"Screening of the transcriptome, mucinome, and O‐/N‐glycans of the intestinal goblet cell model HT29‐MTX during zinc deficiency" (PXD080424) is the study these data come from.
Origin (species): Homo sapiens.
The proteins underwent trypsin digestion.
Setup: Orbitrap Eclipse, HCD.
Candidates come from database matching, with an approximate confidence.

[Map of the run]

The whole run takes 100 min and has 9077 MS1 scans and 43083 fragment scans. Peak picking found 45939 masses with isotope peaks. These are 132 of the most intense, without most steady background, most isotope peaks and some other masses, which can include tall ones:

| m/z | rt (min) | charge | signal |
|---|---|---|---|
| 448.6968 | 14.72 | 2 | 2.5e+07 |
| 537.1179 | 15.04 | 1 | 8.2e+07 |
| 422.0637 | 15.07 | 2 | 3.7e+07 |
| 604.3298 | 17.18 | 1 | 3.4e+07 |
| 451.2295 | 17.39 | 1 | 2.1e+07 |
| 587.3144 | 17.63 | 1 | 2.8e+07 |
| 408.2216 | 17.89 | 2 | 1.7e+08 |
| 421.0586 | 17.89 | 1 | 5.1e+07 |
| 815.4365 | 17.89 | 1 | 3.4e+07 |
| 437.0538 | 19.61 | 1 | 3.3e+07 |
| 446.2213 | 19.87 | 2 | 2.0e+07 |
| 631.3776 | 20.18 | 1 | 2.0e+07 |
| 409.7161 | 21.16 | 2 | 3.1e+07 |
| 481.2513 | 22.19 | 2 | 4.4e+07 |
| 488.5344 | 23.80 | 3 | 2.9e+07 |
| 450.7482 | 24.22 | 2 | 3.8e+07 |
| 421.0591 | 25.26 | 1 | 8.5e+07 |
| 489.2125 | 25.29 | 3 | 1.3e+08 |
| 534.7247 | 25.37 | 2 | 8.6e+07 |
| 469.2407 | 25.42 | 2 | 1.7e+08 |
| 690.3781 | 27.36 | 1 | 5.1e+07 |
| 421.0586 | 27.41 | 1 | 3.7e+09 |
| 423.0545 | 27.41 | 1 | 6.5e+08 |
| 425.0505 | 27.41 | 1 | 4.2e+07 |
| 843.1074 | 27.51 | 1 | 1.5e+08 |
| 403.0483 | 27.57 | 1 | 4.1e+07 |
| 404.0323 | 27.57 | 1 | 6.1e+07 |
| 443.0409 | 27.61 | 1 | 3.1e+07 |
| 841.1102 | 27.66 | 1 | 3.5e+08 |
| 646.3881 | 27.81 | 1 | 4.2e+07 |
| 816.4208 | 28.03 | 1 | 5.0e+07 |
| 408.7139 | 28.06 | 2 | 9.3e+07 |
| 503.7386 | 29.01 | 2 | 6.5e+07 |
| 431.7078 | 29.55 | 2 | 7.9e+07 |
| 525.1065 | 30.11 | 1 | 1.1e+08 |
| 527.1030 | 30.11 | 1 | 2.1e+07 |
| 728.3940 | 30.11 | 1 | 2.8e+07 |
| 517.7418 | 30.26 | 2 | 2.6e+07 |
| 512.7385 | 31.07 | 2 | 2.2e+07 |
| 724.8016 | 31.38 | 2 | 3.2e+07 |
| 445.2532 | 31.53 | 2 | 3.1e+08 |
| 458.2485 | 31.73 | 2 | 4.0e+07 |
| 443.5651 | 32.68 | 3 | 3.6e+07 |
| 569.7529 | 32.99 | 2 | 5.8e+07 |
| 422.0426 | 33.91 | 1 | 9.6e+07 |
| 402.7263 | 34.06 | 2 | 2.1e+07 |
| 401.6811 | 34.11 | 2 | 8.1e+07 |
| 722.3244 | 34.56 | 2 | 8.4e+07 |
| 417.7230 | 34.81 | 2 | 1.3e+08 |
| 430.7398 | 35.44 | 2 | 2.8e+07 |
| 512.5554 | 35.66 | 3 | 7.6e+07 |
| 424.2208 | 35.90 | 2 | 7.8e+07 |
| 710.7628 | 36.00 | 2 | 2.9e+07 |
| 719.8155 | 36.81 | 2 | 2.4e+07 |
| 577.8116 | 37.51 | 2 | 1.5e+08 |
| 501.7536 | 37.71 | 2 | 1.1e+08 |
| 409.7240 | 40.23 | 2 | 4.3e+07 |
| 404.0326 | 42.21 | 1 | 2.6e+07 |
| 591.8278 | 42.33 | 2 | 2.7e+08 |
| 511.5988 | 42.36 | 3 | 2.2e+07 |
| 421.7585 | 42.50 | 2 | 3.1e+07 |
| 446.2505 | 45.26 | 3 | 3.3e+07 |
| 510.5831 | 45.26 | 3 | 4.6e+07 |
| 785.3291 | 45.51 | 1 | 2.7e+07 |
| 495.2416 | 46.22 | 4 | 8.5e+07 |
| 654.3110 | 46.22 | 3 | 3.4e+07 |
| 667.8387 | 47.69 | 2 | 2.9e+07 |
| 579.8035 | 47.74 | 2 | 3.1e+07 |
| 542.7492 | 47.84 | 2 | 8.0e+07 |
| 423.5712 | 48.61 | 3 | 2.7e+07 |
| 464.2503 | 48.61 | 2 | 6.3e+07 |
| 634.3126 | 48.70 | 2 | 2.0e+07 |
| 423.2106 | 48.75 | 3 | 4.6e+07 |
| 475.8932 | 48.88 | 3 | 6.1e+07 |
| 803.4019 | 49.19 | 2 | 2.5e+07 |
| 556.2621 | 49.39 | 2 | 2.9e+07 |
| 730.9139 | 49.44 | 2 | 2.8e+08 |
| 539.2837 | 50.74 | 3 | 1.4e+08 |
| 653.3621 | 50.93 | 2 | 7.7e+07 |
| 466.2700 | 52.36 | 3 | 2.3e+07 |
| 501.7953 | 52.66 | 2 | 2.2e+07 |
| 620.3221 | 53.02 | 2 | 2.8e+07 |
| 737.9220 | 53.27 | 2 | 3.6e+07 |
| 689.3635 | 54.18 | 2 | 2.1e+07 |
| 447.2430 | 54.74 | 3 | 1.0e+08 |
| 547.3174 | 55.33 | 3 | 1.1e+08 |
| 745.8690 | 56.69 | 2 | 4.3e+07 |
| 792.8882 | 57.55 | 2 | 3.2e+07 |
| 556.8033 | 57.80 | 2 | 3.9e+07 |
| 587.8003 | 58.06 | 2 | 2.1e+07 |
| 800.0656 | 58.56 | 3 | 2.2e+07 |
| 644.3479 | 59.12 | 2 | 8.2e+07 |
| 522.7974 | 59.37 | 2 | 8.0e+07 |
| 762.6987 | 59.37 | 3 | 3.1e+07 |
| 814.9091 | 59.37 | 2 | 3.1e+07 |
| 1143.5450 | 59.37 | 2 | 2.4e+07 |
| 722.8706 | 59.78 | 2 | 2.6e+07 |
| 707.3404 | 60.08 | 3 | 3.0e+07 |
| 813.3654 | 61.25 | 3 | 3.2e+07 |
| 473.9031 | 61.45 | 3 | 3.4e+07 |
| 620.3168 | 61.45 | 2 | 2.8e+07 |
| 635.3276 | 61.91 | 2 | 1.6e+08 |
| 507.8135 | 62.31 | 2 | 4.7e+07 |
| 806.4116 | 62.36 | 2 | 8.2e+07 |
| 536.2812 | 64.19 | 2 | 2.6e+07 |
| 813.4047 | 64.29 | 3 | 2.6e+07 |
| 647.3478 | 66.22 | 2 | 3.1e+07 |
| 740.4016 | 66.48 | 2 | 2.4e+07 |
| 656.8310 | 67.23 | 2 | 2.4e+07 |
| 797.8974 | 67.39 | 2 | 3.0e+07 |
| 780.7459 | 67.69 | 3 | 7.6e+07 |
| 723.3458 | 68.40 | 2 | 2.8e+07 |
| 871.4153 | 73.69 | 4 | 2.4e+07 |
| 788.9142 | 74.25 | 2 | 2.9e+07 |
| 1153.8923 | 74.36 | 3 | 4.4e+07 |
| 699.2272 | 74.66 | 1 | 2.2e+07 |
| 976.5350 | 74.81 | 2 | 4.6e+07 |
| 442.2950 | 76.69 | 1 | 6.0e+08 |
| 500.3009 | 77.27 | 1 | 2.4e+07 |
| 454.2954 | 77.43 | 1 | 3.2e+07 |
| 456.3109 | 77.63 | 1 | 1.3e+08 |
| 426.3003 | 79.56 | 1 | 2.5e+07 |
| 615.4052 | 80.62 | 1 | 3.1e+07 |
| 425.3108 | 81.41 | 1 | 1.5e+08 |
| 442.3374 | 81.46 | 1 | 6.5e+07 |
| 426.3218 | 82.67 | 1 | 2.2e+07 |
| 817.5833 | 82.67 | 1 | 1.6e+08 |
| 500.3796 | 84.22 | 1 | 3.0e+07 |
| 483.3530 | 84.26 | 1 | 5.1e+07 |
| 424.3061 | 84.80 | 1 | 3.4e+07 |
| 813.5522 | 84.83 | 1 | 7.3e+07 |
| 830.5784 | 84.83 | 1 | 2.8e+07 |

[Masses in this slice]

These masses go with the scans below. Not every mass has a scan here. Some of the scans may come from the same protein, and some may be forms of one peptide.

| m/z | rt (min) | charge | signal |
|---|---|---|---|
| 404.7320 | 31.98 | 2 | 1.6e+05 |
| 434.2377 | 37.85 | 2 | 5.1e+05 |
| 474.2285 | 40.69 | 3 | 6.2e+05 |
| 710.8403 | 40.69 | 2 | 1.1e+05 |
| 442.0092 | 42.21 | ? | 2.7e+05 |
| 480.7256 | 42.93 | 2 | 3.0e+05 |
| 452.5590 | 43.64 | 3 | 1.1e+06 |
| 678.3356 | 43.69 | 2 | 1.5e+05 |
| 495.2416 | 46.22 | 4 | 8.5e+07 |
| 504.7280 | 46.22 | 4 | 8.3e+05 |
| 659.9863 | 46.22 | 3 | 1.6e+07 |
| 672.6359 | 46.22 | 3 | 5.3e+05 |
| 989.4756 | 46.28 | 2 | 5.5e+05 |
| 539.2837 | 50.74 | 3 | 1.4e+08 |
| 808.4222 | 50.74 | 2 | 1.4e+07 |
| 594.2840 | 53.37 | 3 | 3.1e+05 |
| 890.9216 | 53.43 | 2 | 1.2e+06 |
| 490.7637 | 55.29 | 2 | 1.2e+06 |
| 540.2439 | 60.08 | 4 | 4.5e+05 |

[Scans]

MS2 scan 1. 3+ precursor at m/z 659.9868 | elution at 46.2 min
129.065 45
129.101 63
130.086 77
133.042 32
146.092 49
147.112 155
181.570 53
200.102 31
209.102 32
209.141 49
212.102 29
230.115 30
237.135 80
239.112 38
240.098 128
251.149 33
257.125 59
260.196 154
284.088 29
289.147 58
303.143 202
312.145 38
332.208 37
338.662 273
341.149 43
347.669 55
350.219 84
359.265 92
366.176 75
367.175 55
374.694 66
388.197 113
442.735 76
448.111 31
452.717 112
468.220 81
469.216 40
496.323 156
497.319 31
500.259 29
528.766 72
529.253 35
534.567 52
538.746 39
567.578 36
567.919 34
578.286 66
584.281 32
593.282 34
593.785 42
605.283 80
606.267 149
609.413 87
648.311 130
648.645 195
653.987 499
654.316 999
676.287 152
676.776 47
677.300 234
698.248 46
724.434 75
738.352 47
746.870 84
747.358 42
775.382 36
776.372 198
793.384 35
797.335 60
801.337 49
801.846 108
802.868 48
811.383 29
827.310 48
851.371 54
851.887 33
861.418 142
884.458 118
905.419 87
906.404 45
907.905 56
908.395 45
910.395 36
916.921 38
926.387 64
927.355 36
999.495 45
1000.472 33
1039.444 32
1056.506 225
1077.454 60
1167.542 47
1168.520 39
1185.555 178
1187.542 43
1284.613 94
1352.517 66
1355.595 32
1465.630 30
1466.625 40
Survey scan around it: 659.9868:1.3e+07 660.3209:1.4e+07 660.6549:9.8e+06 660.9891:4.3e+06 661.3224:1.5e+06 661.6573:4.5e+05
Best candidate: QQTQHAVEGDC(cam)DIHVLK (99%)
From: Alpha-2-HS-glycoprotein (AHSG, P12763, Bos taurus), a common contaminant
Identified fragments: 129.101 y1-18 | 130.086 y1-17 | 133.042 imm(C(cam)) | 147.112 y1 | 209.102 internal HA | 209.141 internal HV-28 | 212.102 internal QT-18 | 230.115 internal QT | 237.135 internal HV | 239.112 b2-18 | 240.098 b2-17 | 251.149 internal IH | 257.125 b2 | 260.196 y2 | 303.143 b5-18^2 | 312.145 b5^2 | 338.662 b6-18^2 | 341.149 b3-17 | 347.669 b6^2 | 350.219 internal IHV | 359.265 y3 | 366.176 internal DIH | 367.175 internal TQH | 388.197 b7-18^2 | 442.735 y7^2 | 448.111 internal GDC(cam)D | 452.717 b8-18^2 | 468.220 b4-18 | 496.323 y4 | 500.259 y8^2 | 528.766 y9^2 | 538.746 b10-18^2 | 584.281 y10-18^2 | 593.282 y10^2 | 593.785 y10^2 isotope | 605.283 b5-18 | 606.267 b5-17 | 609.413 y5 | 653.987 parent-18^3 | 654.316 parent-17^3 | 676.776 b12-17^2 | 677.300 b6-17 | 724.434 y6 | 738.352 y13-17^2 | 746.870 y13^2 | 775.382 b7-18 | 776.372 b7-17 | 793.384 b7 | 801.337 b14-18^2 | 801.846 b14-17^2 | 851.371 b15-17^2 | 861.418 y15^2 | 884.458 y7 | 905.419 b8-17 | 907.905 b16-17^2 | 916.921 y16-17^2 | 999.495 y8 | 1056.506 y9 | 1077.454 b10-17 | 1167.542 y10-18 | 1168.520 y10-17 | 1185.555 y10 | 1284.613 y11 | 1352.517 b12-17 | 1465.630 b13-17 | 1466.625 b13-17 isotope

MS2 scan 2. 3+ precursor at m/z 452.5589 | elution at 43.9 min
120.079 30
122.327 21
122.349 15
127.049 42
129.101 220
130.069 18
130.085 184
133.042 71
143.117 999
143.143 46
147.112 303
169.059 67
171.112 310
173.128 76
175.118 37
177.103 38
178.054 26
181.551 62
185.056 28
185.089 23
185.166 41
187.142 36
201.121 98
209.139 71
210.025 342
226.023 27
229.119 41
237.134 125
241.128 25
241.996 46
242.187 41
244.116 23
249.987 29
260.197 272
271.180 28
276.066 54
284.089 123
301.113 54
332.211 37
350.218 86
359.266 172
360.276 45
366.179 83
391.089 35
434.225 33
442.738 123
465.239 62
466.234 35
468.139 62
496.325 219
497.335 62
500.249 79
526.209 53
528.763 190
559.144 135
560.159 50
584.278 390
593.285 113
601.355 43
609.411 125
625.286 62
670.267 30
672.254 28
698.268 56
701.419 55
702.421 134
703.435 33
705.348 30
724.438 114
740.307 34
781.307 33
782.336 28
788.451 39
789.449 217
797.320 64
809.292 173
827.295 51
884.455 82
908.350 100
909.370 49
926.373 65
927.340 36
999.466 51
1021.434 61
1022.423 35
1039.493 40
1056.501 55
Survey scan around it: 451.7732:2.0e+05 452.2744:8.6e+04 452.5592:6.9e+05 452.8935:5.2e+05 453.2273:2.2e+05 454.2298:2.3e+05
Relative to scan 1, the neutral mass is about 622.28 Da lighter. Shared peaks include scan 1's y5, y6, y7, y7^2, y8^2, y9, y9^2 and y10^2.
Best candidate: AVEGDC(cam)DIHVLK (99%)
From: Alpha-2-HS-glycoprotein (AHSG, P12763, Bos taurus), a common contaminant
Identified fragments: 129.101 y1-18 | 130.085 y1-17 | 133.042 imm(C(cam)) | 143.117 a2 | 147.112 y1 | 171.112 b2 | 201.121 internal VE-28 | 209.139 internal HV-28 | 229.119 internal VE | 237.134 internal HV | 242.187 y2-18 | 260.197 y2 | 276.066 internal DC(cam) | 350.218 internal IHV | 359.266 y3 | 366.179 internal DIH | 391.089 internal DC(cam)D | 434.225 y7-17^2 | 442.738 y7^2 | 496.325 y4 | 500.249 y8^2 | 526.209 internal C(cam)DIH | 528.763 y9^2 | 584.278 y10-18^2 | 593.285 y10^2 | 609.411 y5 | 724.438 y6 | 884.455 y7 | 1039.493 y9-17 | 1056.501 y9

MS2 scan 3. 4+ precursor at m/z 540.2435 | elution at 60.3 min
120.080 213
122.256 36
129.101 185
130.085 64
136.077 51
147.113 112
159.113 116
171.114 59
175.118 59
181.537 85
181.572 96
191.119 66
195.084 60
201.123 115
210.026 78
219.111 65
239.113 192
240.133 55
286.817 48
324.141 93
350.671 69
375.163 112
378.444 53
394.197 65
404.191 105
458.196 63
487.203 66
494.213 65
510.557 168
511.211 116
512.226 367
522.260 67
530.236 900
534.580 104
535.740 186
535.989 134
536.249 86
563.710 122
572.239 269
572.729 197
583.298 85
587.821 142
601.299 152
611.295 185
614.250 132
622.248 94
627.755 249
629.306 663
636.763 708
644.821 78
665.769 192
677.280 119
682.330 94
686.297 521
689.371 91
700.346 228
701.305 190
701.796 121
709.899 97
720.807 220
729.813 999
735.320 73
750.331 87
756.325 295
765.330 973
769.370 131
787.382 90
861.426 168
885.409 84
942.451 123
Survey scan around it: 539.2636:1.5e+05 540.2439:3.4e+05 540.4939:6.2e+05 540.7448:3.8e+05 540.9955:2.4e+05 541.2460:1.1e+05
Best candidate: HTFSGVASVESSSGEAFHVGK, carrying a calcium ion in place of two protons (+37.947 Da) at an undetermined site (40%)
From: Alpha-2-HS-glycoprotein (AHSG, P12763, Bos taurus), a common contaminant, if the peptide is right
Identified fragments: 120.080 imm(F) | 129.101 y1-18 | 130.085 y1-17 | 147.113 y1 | 171.114 internal VA | 191.119 internal AF-28 | 219.111 internal AF | 239.113 b2 | 350.671 b7^2 | 510.557 y15^3 | 512.226 b5-18 | 530.236 b5 | 535.740 parent-18^4 | 535.989 parent-17^4 | 611.295 b6-18 | 614.250 b12^2 | 627.755 y12-18^2 | 629.306 b6 | 636.763 y12^2 | 677.280 b14-18^2 | 682.330 b7-18 | 686.297 y13^2 | 700.346 b7 | 720.807 y14-18^2 | 729.813 y14^2 | 756.325 y15-18^2 | 765.330 y15^2 | 769.370 b8-18 | 787.382 b8

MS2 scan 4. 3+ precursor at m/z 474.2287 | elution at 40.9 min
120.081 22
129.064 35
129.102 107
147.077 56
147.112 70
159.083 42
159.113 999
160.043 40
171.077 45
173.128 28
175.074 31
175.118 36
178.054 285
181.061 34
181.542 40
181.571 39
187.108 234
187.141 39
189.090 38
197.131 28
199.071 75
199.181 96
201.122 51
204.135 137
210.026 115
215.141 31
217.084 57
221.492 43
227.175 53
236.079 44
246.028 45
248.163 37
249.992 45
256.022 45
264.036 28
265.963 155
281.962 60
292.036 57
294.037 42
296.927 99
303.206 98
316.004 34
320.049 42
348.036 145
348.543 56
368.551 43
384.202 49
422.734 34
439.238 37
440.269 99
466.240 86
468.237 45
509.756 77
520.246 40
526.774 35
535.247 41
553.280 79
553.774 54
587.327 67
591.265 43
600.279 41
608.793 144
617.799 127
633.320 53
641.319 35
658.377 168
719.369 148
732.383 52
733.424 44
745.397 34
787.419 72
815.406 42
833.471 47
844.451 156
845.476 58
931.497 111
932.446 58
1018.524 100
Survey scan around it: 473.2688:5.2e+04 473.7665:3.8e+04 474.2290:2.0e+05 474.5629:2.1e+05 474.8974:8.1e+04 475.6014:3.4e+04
Best candidate: SVESSSGEAFHVGK (99%)
From: Alpha-2-HS-glycoprotein (AHSG, P12763, Bos taurus), a common contaminant
Identified fragments: 120.081 imm(F) | 147.112 y1 | 159.113 a2 | 187.108 b2 | 204.135 y2 | 303.206 y3 | 440.269 y4 | 466.240 y9^2 | 468.237 parent-18^3 | 509.756 y10^2 | 553.280 y11^2 | 587.327 y5 | 600.279 b12-18^2 | 608.793 y12-18^2 | 617.799 y12^2 | 658.377 y6 | 787.419 y7 | 844.451 y8 | 1018.524 y10

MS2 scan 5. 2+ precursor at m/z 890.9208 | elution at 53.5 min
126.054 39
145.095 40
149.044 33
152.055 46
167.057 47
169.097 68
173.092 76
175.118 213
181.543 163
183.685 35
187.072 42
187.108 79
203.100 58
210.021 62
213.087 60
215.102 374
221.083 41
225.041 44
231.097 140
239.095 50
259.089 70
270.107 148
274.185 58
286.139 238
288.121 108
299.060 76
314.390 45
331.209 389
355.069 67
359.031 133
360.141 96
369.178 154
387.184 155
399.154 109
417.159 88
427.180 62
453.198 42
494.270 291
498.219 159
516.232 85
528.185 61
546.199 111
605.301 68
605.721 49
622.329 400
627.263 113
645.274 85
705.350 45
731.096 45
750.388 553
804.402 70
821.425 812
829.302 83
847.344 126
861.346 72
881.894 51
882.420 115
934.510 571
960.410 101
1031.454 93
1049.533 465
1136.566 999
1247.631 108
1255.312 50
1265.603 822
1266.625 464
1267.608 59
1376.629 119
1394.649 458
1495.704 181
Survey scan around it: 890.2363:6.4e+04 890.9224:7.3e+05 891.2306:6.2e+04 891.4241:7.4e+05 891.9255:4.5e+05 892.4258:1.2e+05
Best candidate: VDATEESDLAQQYGVR (99%)
From: Protein disulfide-isomerase (P4HB, P07237)
Identified fragments: 173.092 internal AT | 175.118 y1 | 187.072 internal DA | 187.108 a2 | 203.100 internal TE-28 | 213.087 internal TE-18 | 215.102 b2 | 231.097 internal TE | 270.107 internal DAT-18 | 274.185 y2 | 286.139 b3 | 288.121 internal DAT | 331.209 y3 | 360.141 internal TEE | 369.178 b4-18 | 387.184 b4 | 417.159 internal DATE | 494.270 y4 | 498.219 b5-18 | 516.232 b5 | 605.301 y5-17 | 622.329 y5 | 627.263 b6-18 | 645.274 b6 | 750.388 y6 | 804.402 y7-17 | 821.425 y7 | 934.510 y8 | 960.410 b9 | 1031.454 b10 | 1049.533 y9 | 1136.566 y10 | 1265.603 y11 | 1376.629 y12-18 | 1394.649 y12 | 1495.704 y13

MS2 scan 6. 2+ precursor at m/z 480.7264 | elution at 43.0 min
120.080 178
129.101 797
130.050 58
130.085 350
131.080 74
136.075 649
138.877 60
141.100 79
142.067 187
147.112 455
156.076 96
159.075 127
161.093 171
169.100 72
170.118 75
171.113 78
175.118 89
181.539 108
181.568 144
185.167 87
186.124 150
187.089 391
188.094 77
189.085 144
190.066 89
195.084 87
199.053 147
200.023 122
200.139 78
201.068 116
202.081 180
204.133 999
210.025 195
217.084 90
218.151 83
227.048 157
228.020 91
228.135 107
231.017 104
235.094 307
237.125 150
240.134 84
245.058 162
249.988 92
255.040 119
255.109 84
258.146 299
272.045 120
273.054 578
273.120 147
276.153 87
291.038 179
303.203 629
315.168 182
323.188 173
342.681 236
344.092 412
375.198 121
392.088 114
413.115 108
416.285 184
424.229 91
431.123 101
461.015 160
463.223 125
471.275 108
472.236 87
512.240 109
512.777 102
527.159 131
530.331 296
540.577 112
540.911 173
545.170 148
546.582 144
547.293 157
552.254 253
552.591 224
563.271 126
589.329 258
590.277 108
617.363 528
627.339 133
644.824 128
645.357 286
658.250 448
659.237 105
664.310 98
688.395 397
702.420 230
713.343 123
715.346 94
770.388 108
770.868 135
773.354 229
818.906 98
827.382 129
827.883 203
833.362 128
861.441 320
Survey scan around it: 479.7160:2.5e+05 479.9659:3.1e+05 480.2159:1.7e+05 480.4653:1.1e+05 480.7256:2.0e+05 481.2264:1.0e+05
Best candidate: C(pyrocam)EASNIVGK (75%)
From: Cell adhesion molecule 1 (CADM1, Q9BY67), if the peptide is right
Identified fragments: 129.101 y1-18 | 130.085 y1-17 | 147.112 y1 | 186.124 y2-18 | 204.133 y2 | 245.058 a2 | 255.040 b2-18 | 255.109 internal ASN-18 | 273.054 b2 | 273.120 internal ASN | 303.203 y3 | 315.168 internal SNI | 344.092 b3 | 413.115 b4-18 | 416.285 y4 | 431.123 b4 | 527.159 b5-18 | 530.331 y5 | 545.170 b5 | 617.363 y6 | 658.250 b6 | 688.395 y7

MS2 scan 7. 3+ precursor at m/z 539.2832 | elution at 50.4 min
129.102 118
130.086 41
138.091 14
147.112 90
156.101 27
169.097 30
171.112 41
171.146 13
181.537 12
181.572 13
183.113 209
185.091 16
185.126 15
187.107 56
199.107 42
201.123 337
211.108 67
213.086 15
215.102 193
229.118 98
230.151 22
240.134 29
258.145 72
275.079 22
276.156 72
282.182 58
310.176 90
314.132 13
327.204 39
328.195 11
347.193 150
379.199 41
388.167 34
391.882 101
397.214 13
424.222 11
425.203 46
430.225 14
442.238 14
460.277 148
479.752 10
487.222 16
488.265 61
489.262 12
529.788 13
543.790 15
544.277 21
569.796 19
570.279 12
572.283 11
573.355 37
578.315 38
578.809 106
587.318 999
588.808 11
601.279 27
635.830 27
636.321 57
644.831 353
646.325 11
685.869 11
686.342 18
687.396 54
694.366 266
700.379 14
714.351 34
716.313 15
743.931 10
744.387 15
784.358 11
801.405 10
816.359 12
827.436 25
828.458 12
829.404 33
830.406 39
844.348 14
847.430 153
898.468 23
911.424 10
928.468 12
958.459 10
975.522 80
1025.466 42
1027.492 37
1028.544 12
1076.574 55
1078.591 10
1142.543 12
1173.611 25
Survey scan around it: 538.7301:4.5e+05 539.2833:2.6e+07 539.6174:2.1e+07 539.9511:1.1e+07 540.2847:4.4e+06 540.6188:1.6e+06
Best candidate: EVVDPTKC(cam)NLLAEK (99%)
From: Alpha-2-HS-glycoprotein (AHSG, P12763, Bos taurus), a common contaminant
Identified fragments: 129.102 y1-18 | 130.086 y1-17 | 147.112 y1 | 171.112 internal PT-28 | 185.091 internal DP-28 | 185.126 internal LA | 187.107 internal VD-28 | 199.107 internal PT | 201.123 a2 | 211.108 b2-18 | 213.086 internal DP | 215.102 internal VD | 229.118 b2 | 230.151 internal TK | 258.145 y2-18 | 275.079 internal C(cam)N | 276.156 y2 | 310.176 b3-18 | 314.132 internal DPT | 327.204 internal PTK | 347.193 y3 | 388.167 internal C(cam)NL | 424.222 y7^2 | 425.203 b4-18 | 430.225 y11^3 | 460.277 y4 | 479.752 y8-17^2 | 488.265 y8^2 | 529.788 y9-18^2 | 570.279 b10-17^2 | 573.355 y5 | 578.315 y10-18^2 | 578.809 y10-17^2 | 587.318 y10^2 | 601.279 internal PTKC(cam)N | 635.830 y11-18^2 | 636.321 y11-17^2 | 644.831 y11^2 | 687.396 y6 | 694.366 y12^2 | 830.406 y7-17 | 847.430 y7 | 911.424 b8-18 | 975.522 y8 | 1025.466 b9-18 | 1076.574 y9 | 1173.611 y10

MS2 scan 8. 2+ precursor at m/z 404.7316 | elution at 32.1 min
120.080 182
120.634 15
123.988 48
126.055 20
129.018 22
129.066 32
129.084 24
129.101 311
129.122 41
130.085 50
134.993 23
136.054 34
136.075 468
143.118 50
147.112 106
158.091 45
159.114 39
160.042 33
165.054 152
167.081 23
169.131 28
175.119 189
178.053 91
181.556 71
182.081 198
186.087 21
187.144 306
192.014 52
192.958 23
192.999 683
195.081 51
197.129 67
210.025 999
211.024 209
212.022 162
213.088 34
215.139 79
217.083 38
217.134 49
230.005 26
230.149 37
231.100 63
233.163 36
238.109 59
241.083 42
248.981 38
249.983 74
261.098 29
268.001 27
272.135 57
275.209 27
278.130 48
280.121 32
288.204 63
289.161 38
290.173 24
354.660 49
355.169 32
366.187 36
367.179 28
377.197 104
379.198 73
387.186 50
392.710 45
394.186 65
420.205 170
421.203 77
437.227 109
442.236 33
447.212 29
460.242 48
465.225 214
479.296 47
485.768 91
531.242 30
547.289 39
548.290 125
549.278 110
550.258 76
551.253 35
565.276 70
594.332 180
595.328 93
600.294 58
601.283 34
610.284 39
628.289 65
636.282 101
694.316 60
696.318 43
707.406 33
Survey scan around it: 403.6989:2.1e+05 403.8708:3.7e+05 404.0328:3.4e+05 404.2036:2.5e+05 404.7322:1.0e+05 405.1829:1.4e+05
Best candidate: TLDGFKK (90%)
From: Protein disulfide-isomerase (P4HB, P07237)
Identified fragments: 120.080 imm(F) | 129.101 y1-18 | 130.085 y1-17 | 147.112 y1 | 187.144 a2 | 197.129 b2-18 | 215.139 b2 | 275.209 y2 | 387.186 b4 | 479.296 y4 | 707.406 y6

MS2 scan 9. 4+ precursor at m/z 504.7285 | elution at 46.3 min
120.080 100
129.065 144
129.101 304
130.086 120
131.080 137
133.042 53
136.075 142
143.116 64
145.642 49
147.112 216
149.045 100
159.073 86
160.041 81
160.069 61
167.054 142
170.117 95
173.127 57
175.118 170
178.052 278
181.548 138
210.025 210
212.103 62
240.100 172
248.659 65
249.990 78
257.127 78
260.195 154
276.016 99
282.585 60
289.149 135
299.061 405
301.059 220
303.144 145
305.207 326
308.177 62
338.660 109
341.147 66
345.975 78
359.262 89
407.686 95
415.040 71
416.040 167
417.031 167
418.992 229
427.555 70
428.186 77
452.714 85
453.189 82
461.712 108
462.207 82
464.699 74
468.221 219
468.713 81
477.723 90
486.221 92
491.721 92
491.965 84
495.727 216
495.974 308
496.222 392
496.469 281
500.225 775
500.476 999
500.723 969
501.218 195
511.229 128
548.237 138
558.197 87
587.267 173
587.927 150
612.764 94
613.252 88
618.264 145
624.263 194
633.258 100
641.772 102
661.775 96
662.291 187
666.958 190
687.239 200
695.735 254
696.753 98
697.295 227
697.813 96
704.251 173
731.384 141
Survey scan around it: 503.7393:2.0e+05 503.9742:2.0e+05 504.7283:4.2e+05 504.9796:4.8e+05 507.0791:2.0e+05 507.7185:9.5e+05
Relative to scan 1, the neutral mass is about 37.95 Da heavier. The peaks in common include scan 1's b2, y1, y2 and y3. Moved by the same mass, divided by the ion's charge: scan 1's y7^2 to 461.712.
Best candidate: QQTQHAVEGDC(cam)DIHVLK, carrying a calcium ion in place of two protons (+37.947 Da) at an undetermined site (90%)
From: Alpha-2-HS-glycoprotein (AHSG, P12763, Bos taurus), a common contaminant
Identified fragments: 129.101 y1-18 | 130.086 y1-17 | 133.042 imm(C(cam)) | 147.112 y1 | 240.100 b2-17 | 257.127 b2 | 260.195 y2 | 303.144 b5-18^2 | 305.207 y5^2 | 338.660 b6-18^2 | 341.147 b3-17 | 359.262 y3 | 452.714 b8-18^2 | 453.189 y7-17^2 | 461.712 y7^2 | 468.221 b4-18 | 486.221 b4 | 500.225 parent-18^4 | 500.476 parent-17^4 | 500.723 parent-17^4 isotope | 587.267 y15^3 | 695.735 b12-17^2 | 697.295 y12^2 | 704.251 b12^2

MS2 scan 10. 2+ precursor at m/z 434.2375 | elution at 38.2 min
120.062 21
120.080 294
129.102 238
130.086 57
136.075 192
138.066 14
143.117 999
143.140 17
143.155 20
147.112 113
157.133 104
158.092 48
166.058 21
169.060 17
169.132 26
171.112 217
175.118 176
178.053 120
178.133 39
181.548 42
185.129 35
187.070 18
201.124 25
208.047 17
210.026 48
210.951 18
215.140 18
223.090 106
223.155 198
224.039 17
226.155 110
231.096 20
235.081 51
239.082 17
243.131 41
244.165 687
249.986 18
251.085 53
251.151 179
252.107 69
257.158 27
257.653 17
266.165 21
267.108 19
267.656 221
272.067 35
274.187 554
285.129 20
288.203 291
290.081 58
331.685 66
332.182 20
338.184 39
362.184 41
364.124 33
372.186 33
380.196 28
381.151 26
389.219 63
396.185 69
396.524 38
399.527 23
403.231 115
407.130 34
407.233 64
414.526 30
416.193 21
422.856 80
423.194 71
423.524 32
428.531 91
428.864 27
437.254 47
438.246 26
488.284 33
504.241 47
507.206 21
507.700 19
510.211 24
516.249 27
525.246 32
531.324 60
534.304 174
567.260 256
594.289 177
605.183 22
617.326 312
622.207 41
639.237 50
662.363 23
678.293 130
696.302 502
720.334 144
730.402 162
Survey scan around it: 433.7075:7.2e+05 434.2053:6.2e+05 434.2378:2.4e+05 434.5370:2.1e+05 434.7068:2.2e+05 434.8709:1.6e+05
Best candidate: HLEDVVR (70%); else HLEVDVR (20%)
The peaks leave doubt about the order of one residue pair.
From: Ninein-like protein (NINL, Q9Y2I6), if the peptide is right
Identified fragments, assuming the first: 158.092 y1-17 | 175.118 y1 | 223.155 a2 | 251.151 b2 | 257.158 y2-17 | 274.187 y2 | 362.184 b3-18 | 380.196 b3 | 488.284 y4 | 594.289 b5 | 617.326 y5

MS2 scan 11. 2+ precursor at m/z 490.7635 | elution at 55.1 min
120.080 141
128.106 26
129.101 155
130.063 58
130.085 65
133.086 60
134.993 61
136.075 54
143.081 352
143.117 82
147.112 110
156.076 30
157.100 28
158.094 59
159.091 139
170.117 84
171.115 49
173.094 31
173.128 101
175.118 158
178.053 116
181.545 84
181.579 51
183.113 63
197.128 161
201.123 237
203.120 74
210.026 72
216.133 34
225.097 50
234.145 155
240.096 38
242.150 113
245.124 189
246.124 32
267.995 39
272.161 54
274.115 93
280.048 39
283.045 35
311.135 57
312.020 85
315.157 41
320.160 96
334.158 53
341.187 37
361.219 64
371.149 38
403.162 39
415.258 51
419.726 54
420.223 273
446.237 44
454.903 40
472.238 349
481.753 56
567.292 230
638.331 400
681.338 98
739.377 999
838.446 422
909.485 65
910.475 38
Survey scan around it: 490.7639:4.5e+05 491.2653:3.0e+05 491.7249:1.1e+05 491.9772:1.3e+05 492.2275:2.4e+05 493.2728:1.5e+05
Best candidate: none found

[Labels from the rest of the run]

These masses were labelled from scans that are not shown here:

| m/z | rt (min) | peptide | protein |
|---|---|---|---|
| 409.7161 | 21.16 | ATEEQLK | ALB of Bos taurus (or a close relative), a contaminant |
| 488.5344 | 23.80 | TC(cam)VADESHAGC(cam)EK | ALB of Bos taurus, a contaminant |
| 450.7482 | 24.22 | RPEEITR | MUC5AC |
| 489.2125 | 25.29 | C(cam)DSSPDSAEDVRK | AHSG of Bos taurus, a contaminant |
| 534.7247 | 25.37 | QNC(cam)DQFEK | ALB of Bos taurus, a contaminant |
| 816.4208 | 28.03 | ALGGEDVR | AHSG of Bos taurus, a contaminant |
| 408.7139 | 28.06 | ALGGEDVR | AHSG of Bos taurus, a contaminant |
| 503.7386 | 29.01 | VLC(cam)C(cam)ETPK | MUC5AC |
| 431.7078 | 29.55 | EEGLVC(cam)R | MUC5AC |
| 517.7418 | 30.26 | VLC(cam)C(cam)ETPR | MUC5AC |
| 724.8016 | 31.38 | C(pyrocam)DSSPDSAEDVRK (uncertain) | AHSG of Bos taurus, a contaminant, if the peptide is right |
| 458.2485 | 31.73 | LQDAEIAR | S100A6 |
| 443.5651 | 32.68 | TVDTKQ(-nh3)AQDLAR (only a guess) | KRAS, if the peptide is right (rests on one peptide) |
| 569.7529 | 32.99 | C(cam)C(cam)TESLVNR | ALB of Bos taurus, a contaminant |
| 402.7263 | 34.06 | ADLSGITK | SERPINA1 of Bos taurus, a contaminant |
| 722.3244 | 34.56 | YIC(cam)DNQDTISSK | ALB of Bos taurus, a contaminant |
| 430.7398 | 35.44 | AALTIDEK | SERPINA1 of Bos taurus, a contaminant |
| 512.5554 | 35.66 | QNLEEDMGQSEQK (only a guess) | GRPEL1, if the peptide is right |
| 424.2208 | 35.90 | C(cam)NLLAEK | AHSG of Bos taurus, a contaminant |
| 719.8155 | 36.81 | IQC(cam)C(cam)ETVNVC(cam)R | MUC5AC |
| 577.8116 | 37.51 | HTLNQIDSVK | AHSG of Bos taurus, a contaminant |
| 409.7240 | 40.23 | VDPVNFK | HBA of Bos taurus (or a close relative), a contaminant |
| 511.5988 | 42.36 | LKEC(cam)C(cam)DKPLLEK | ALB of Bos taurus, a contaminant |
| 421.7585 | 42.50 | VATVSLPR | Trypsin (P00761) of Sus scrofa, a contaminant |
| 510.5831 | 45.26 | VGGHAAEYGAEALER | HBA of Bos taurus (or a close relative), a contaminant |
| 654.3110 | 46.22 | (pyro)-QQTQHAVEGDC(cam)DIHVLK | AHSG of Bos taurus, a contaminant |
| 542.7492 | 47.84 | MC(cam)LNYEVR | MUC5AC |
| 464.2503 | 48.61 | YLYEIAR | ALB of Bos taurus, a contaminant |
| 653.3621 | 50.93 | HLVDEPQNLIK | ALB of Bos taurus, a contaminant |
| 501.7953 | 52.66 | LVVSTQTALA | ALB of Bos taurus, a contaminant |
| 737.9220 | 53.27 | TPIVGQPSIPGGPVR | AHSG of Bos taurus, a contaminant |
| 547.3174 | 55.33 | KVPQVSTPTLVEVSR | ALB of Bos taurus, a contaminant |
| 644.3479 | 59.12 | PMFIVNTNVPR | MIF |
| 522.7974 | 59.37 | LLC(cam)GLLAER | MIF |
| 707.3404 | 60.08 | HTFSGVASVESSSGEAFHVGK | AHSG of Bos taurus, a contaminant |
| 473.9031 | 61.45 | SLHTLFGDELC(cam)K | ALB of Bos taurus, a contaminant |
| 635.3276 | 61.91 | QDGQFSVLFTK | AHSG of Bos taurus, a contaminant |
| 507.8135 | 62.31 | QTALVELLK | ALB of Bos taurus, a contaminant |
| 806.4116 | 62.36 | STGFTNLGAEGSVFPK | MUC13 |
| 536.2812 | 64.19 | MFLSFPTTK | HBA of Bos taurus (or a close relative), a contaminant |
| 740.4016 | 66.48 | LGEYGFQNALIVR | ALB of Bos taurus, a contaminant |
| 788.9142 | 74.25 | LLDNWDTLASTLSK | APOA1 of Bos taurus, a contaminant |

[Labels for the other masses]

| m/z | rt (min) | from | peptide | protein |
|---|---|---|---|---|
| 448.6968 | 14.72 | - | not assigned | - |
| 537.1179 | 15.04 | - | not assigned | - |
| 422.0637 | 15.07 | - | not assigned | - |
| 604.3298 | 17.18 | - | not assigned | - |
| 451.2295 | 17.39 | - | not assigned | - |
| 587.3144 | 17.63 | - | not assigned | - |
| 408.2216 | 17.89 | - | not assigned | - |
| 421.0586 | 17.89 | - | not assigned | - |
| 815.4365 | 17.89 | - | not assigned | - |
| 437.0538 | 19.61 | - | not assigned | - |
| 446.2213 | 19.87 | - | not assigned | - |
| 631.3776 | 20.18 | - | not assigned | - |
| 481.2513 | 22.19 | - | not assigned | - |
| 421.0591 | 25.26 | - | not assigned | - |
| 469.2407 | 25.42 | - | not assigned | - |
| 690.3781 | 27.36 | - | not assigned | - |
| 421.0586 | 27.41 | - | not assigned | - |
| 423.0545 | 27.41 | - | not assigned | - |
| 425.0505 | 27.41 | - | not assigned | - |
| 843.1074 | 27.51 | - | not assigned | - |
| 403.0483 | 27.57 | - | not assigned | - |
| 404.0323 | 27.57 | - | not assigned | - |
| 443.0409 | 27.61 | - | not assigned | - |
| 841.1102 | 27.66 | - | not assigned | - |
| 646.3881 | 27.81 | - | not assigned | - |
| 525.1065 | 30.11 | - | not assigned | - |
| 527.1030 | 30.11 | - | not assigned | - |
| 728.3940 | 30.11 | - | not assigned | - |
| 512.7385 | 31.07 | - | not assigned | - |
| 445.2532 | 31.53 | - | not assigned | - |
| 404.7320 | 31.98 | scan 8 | TLDGFKK | P4HB |
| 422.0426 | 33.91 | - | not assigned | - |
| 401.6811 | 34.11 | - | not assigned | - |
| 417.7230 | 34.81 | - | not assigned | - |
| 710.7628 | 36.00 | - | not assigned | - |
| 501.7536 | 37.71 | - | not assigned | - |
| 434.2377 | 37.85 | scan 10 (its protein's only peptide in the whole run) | HLEDVVR (uncertain) | NINL, if the peptide is right (rests on one peptide) |
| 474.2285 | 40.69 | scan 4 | SVESSSGEAFHVGK | AHSG of Bos taurus, a contaminant |
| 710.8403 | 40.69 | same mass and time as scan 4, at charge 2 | SVESSSGEAFHVGK | AHSG of Bos taurus, a contaminant |
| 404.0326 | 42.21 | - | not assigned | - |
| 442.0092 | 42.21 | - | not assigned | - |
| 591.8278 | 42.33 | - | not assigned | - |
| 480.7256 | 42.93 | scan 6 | C(pyrocam)EASNIVGK (uncertain) | CADM1, if the peptide is right |
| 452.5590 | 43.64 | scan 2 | AVEGDC(cam)DIHVLK | AHSG of Bos taurus, a contaminant |
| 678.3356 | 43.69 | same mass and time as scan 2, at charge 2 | AVEGDC(cam)DIHVLK | AHSG of Bos taurus, a contaminant |
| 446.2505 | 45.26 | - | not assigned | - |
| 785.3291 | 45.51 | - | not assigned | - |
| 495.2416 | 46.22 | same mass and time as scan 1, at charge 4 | QQTQHAVEGDC(cam)DIHVLK | AHSG of Bos taurus, a contaminant |
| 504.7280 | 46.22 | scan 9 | QQTQHAVEGDC(cam)DIHVLK with a calcium ion in place of two protons (+37.947 Da); the site is not settled | AHSG of Bos taurus, a contaminant |
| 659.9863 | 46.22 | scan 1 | QQTQHAVEGDC(cam)DIHVLK | AHSG of Bos taurus, a contaminant |
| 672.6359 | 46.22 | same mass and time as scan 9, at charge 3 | QQTQHAVEGDC(cam)DIHVLK with a calcium ion in place of two protons (+37.947 Da) (unlocalised) | AHSG of Bos taurus, a contaminant |
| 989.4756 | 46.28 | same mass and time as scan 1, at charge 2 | QQTQHAVEGDC(cam)DIHVLK | AHSG of Bos taurus, a contaminant |
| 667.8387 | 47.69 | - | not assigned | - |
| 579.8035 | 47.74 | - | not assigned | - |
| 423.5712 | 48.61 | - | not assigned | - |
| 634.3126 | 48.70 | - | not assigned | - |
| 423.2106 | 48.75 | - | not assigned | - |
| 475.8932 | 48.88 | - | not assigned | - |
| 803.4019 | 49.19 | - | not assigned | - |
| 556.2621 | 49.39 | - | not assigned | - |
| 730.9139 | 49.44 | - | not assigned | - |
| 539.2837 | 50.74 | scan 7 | EVVDPTKC(cam)NLLAEK | AHSG of Bos taurus, a contaminant |
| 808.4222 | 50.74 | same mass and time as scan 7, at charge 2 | EVVDPTKC(cam)NLLAEK | AHSG of Bos taurus, a contaminant |
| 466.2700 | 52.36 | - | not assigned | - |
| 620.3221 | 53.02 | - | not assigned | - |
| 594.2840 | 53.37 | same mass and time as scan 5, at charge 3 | VDATEESDLAQQYGVR | P4HB |
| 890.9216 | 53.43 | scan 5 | VDATEESDLAQQYGVR | P4HB |
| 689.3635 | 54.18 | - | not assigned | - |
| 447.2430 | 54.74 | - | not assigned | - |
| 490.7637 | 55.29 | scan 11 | not assigned | - |
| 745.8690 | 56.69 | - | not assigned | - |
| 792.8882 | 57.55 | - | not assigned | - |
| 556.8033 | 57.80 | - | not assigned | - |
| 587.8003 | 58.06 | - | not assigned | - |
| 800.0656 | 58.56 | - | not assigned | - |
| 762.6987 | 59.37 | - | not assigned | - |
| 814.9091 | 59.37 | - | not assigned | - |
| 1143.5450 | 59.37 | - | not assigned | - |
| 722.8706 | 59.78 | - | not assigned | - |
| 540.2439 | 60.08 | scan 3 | HTFSGVASVESSSGEAFHVGK plus a calcium ion in place of two protons (+37.947 Da), site not determined (only a guess) | AHSG of Bos taurus, a contaminant, if the peptide is right |
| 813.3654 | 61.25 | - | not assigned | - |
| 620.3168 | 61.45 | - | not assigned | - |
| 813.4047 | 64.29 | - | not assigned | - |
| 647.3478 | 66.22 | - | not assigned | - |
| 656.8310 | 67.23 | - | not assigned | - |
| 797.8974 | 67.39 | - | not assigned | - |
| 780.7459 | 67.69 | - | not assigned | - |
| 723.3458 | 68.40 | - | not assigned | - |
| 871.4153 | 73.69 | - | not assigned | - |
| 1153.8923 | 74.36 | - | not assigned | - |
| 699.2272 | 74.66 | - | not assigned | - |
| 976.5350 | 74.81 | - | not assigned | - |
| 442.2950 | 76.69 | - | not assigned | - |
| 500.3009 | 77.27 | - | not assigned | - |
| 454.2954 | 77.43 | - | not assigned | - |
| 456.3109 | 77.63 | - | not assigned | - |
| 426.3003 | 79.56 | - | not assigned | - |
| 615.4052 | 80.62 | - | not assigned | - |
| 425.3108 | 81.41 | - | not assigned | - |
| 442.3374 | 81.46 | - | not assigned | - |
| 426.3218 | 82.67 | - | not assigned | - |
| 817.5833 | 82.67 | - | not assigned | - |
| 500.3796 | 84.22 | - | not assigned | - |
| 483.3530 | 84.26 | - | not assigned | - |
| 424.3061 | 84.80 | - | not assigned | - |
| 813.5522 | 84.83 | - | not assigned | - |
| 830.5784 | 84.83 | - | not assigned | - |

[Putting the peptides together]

- Scans 1, 2, 4, 7 and 9: 4 peptides of Alpha-2-HS-glycoprotein (AHSG, P12763, Bos taurus), a common contaminant. These scans cover residues 104-120, 212-225 and 320-333 of its 359 residues. Scan 3 may belong here too.
- Scans 5 and 8: 2 peptides of Protein disulfide-isomerase (P4HB, P07237). These scans cover residues 82-97 and 462-468 of its 508 residues.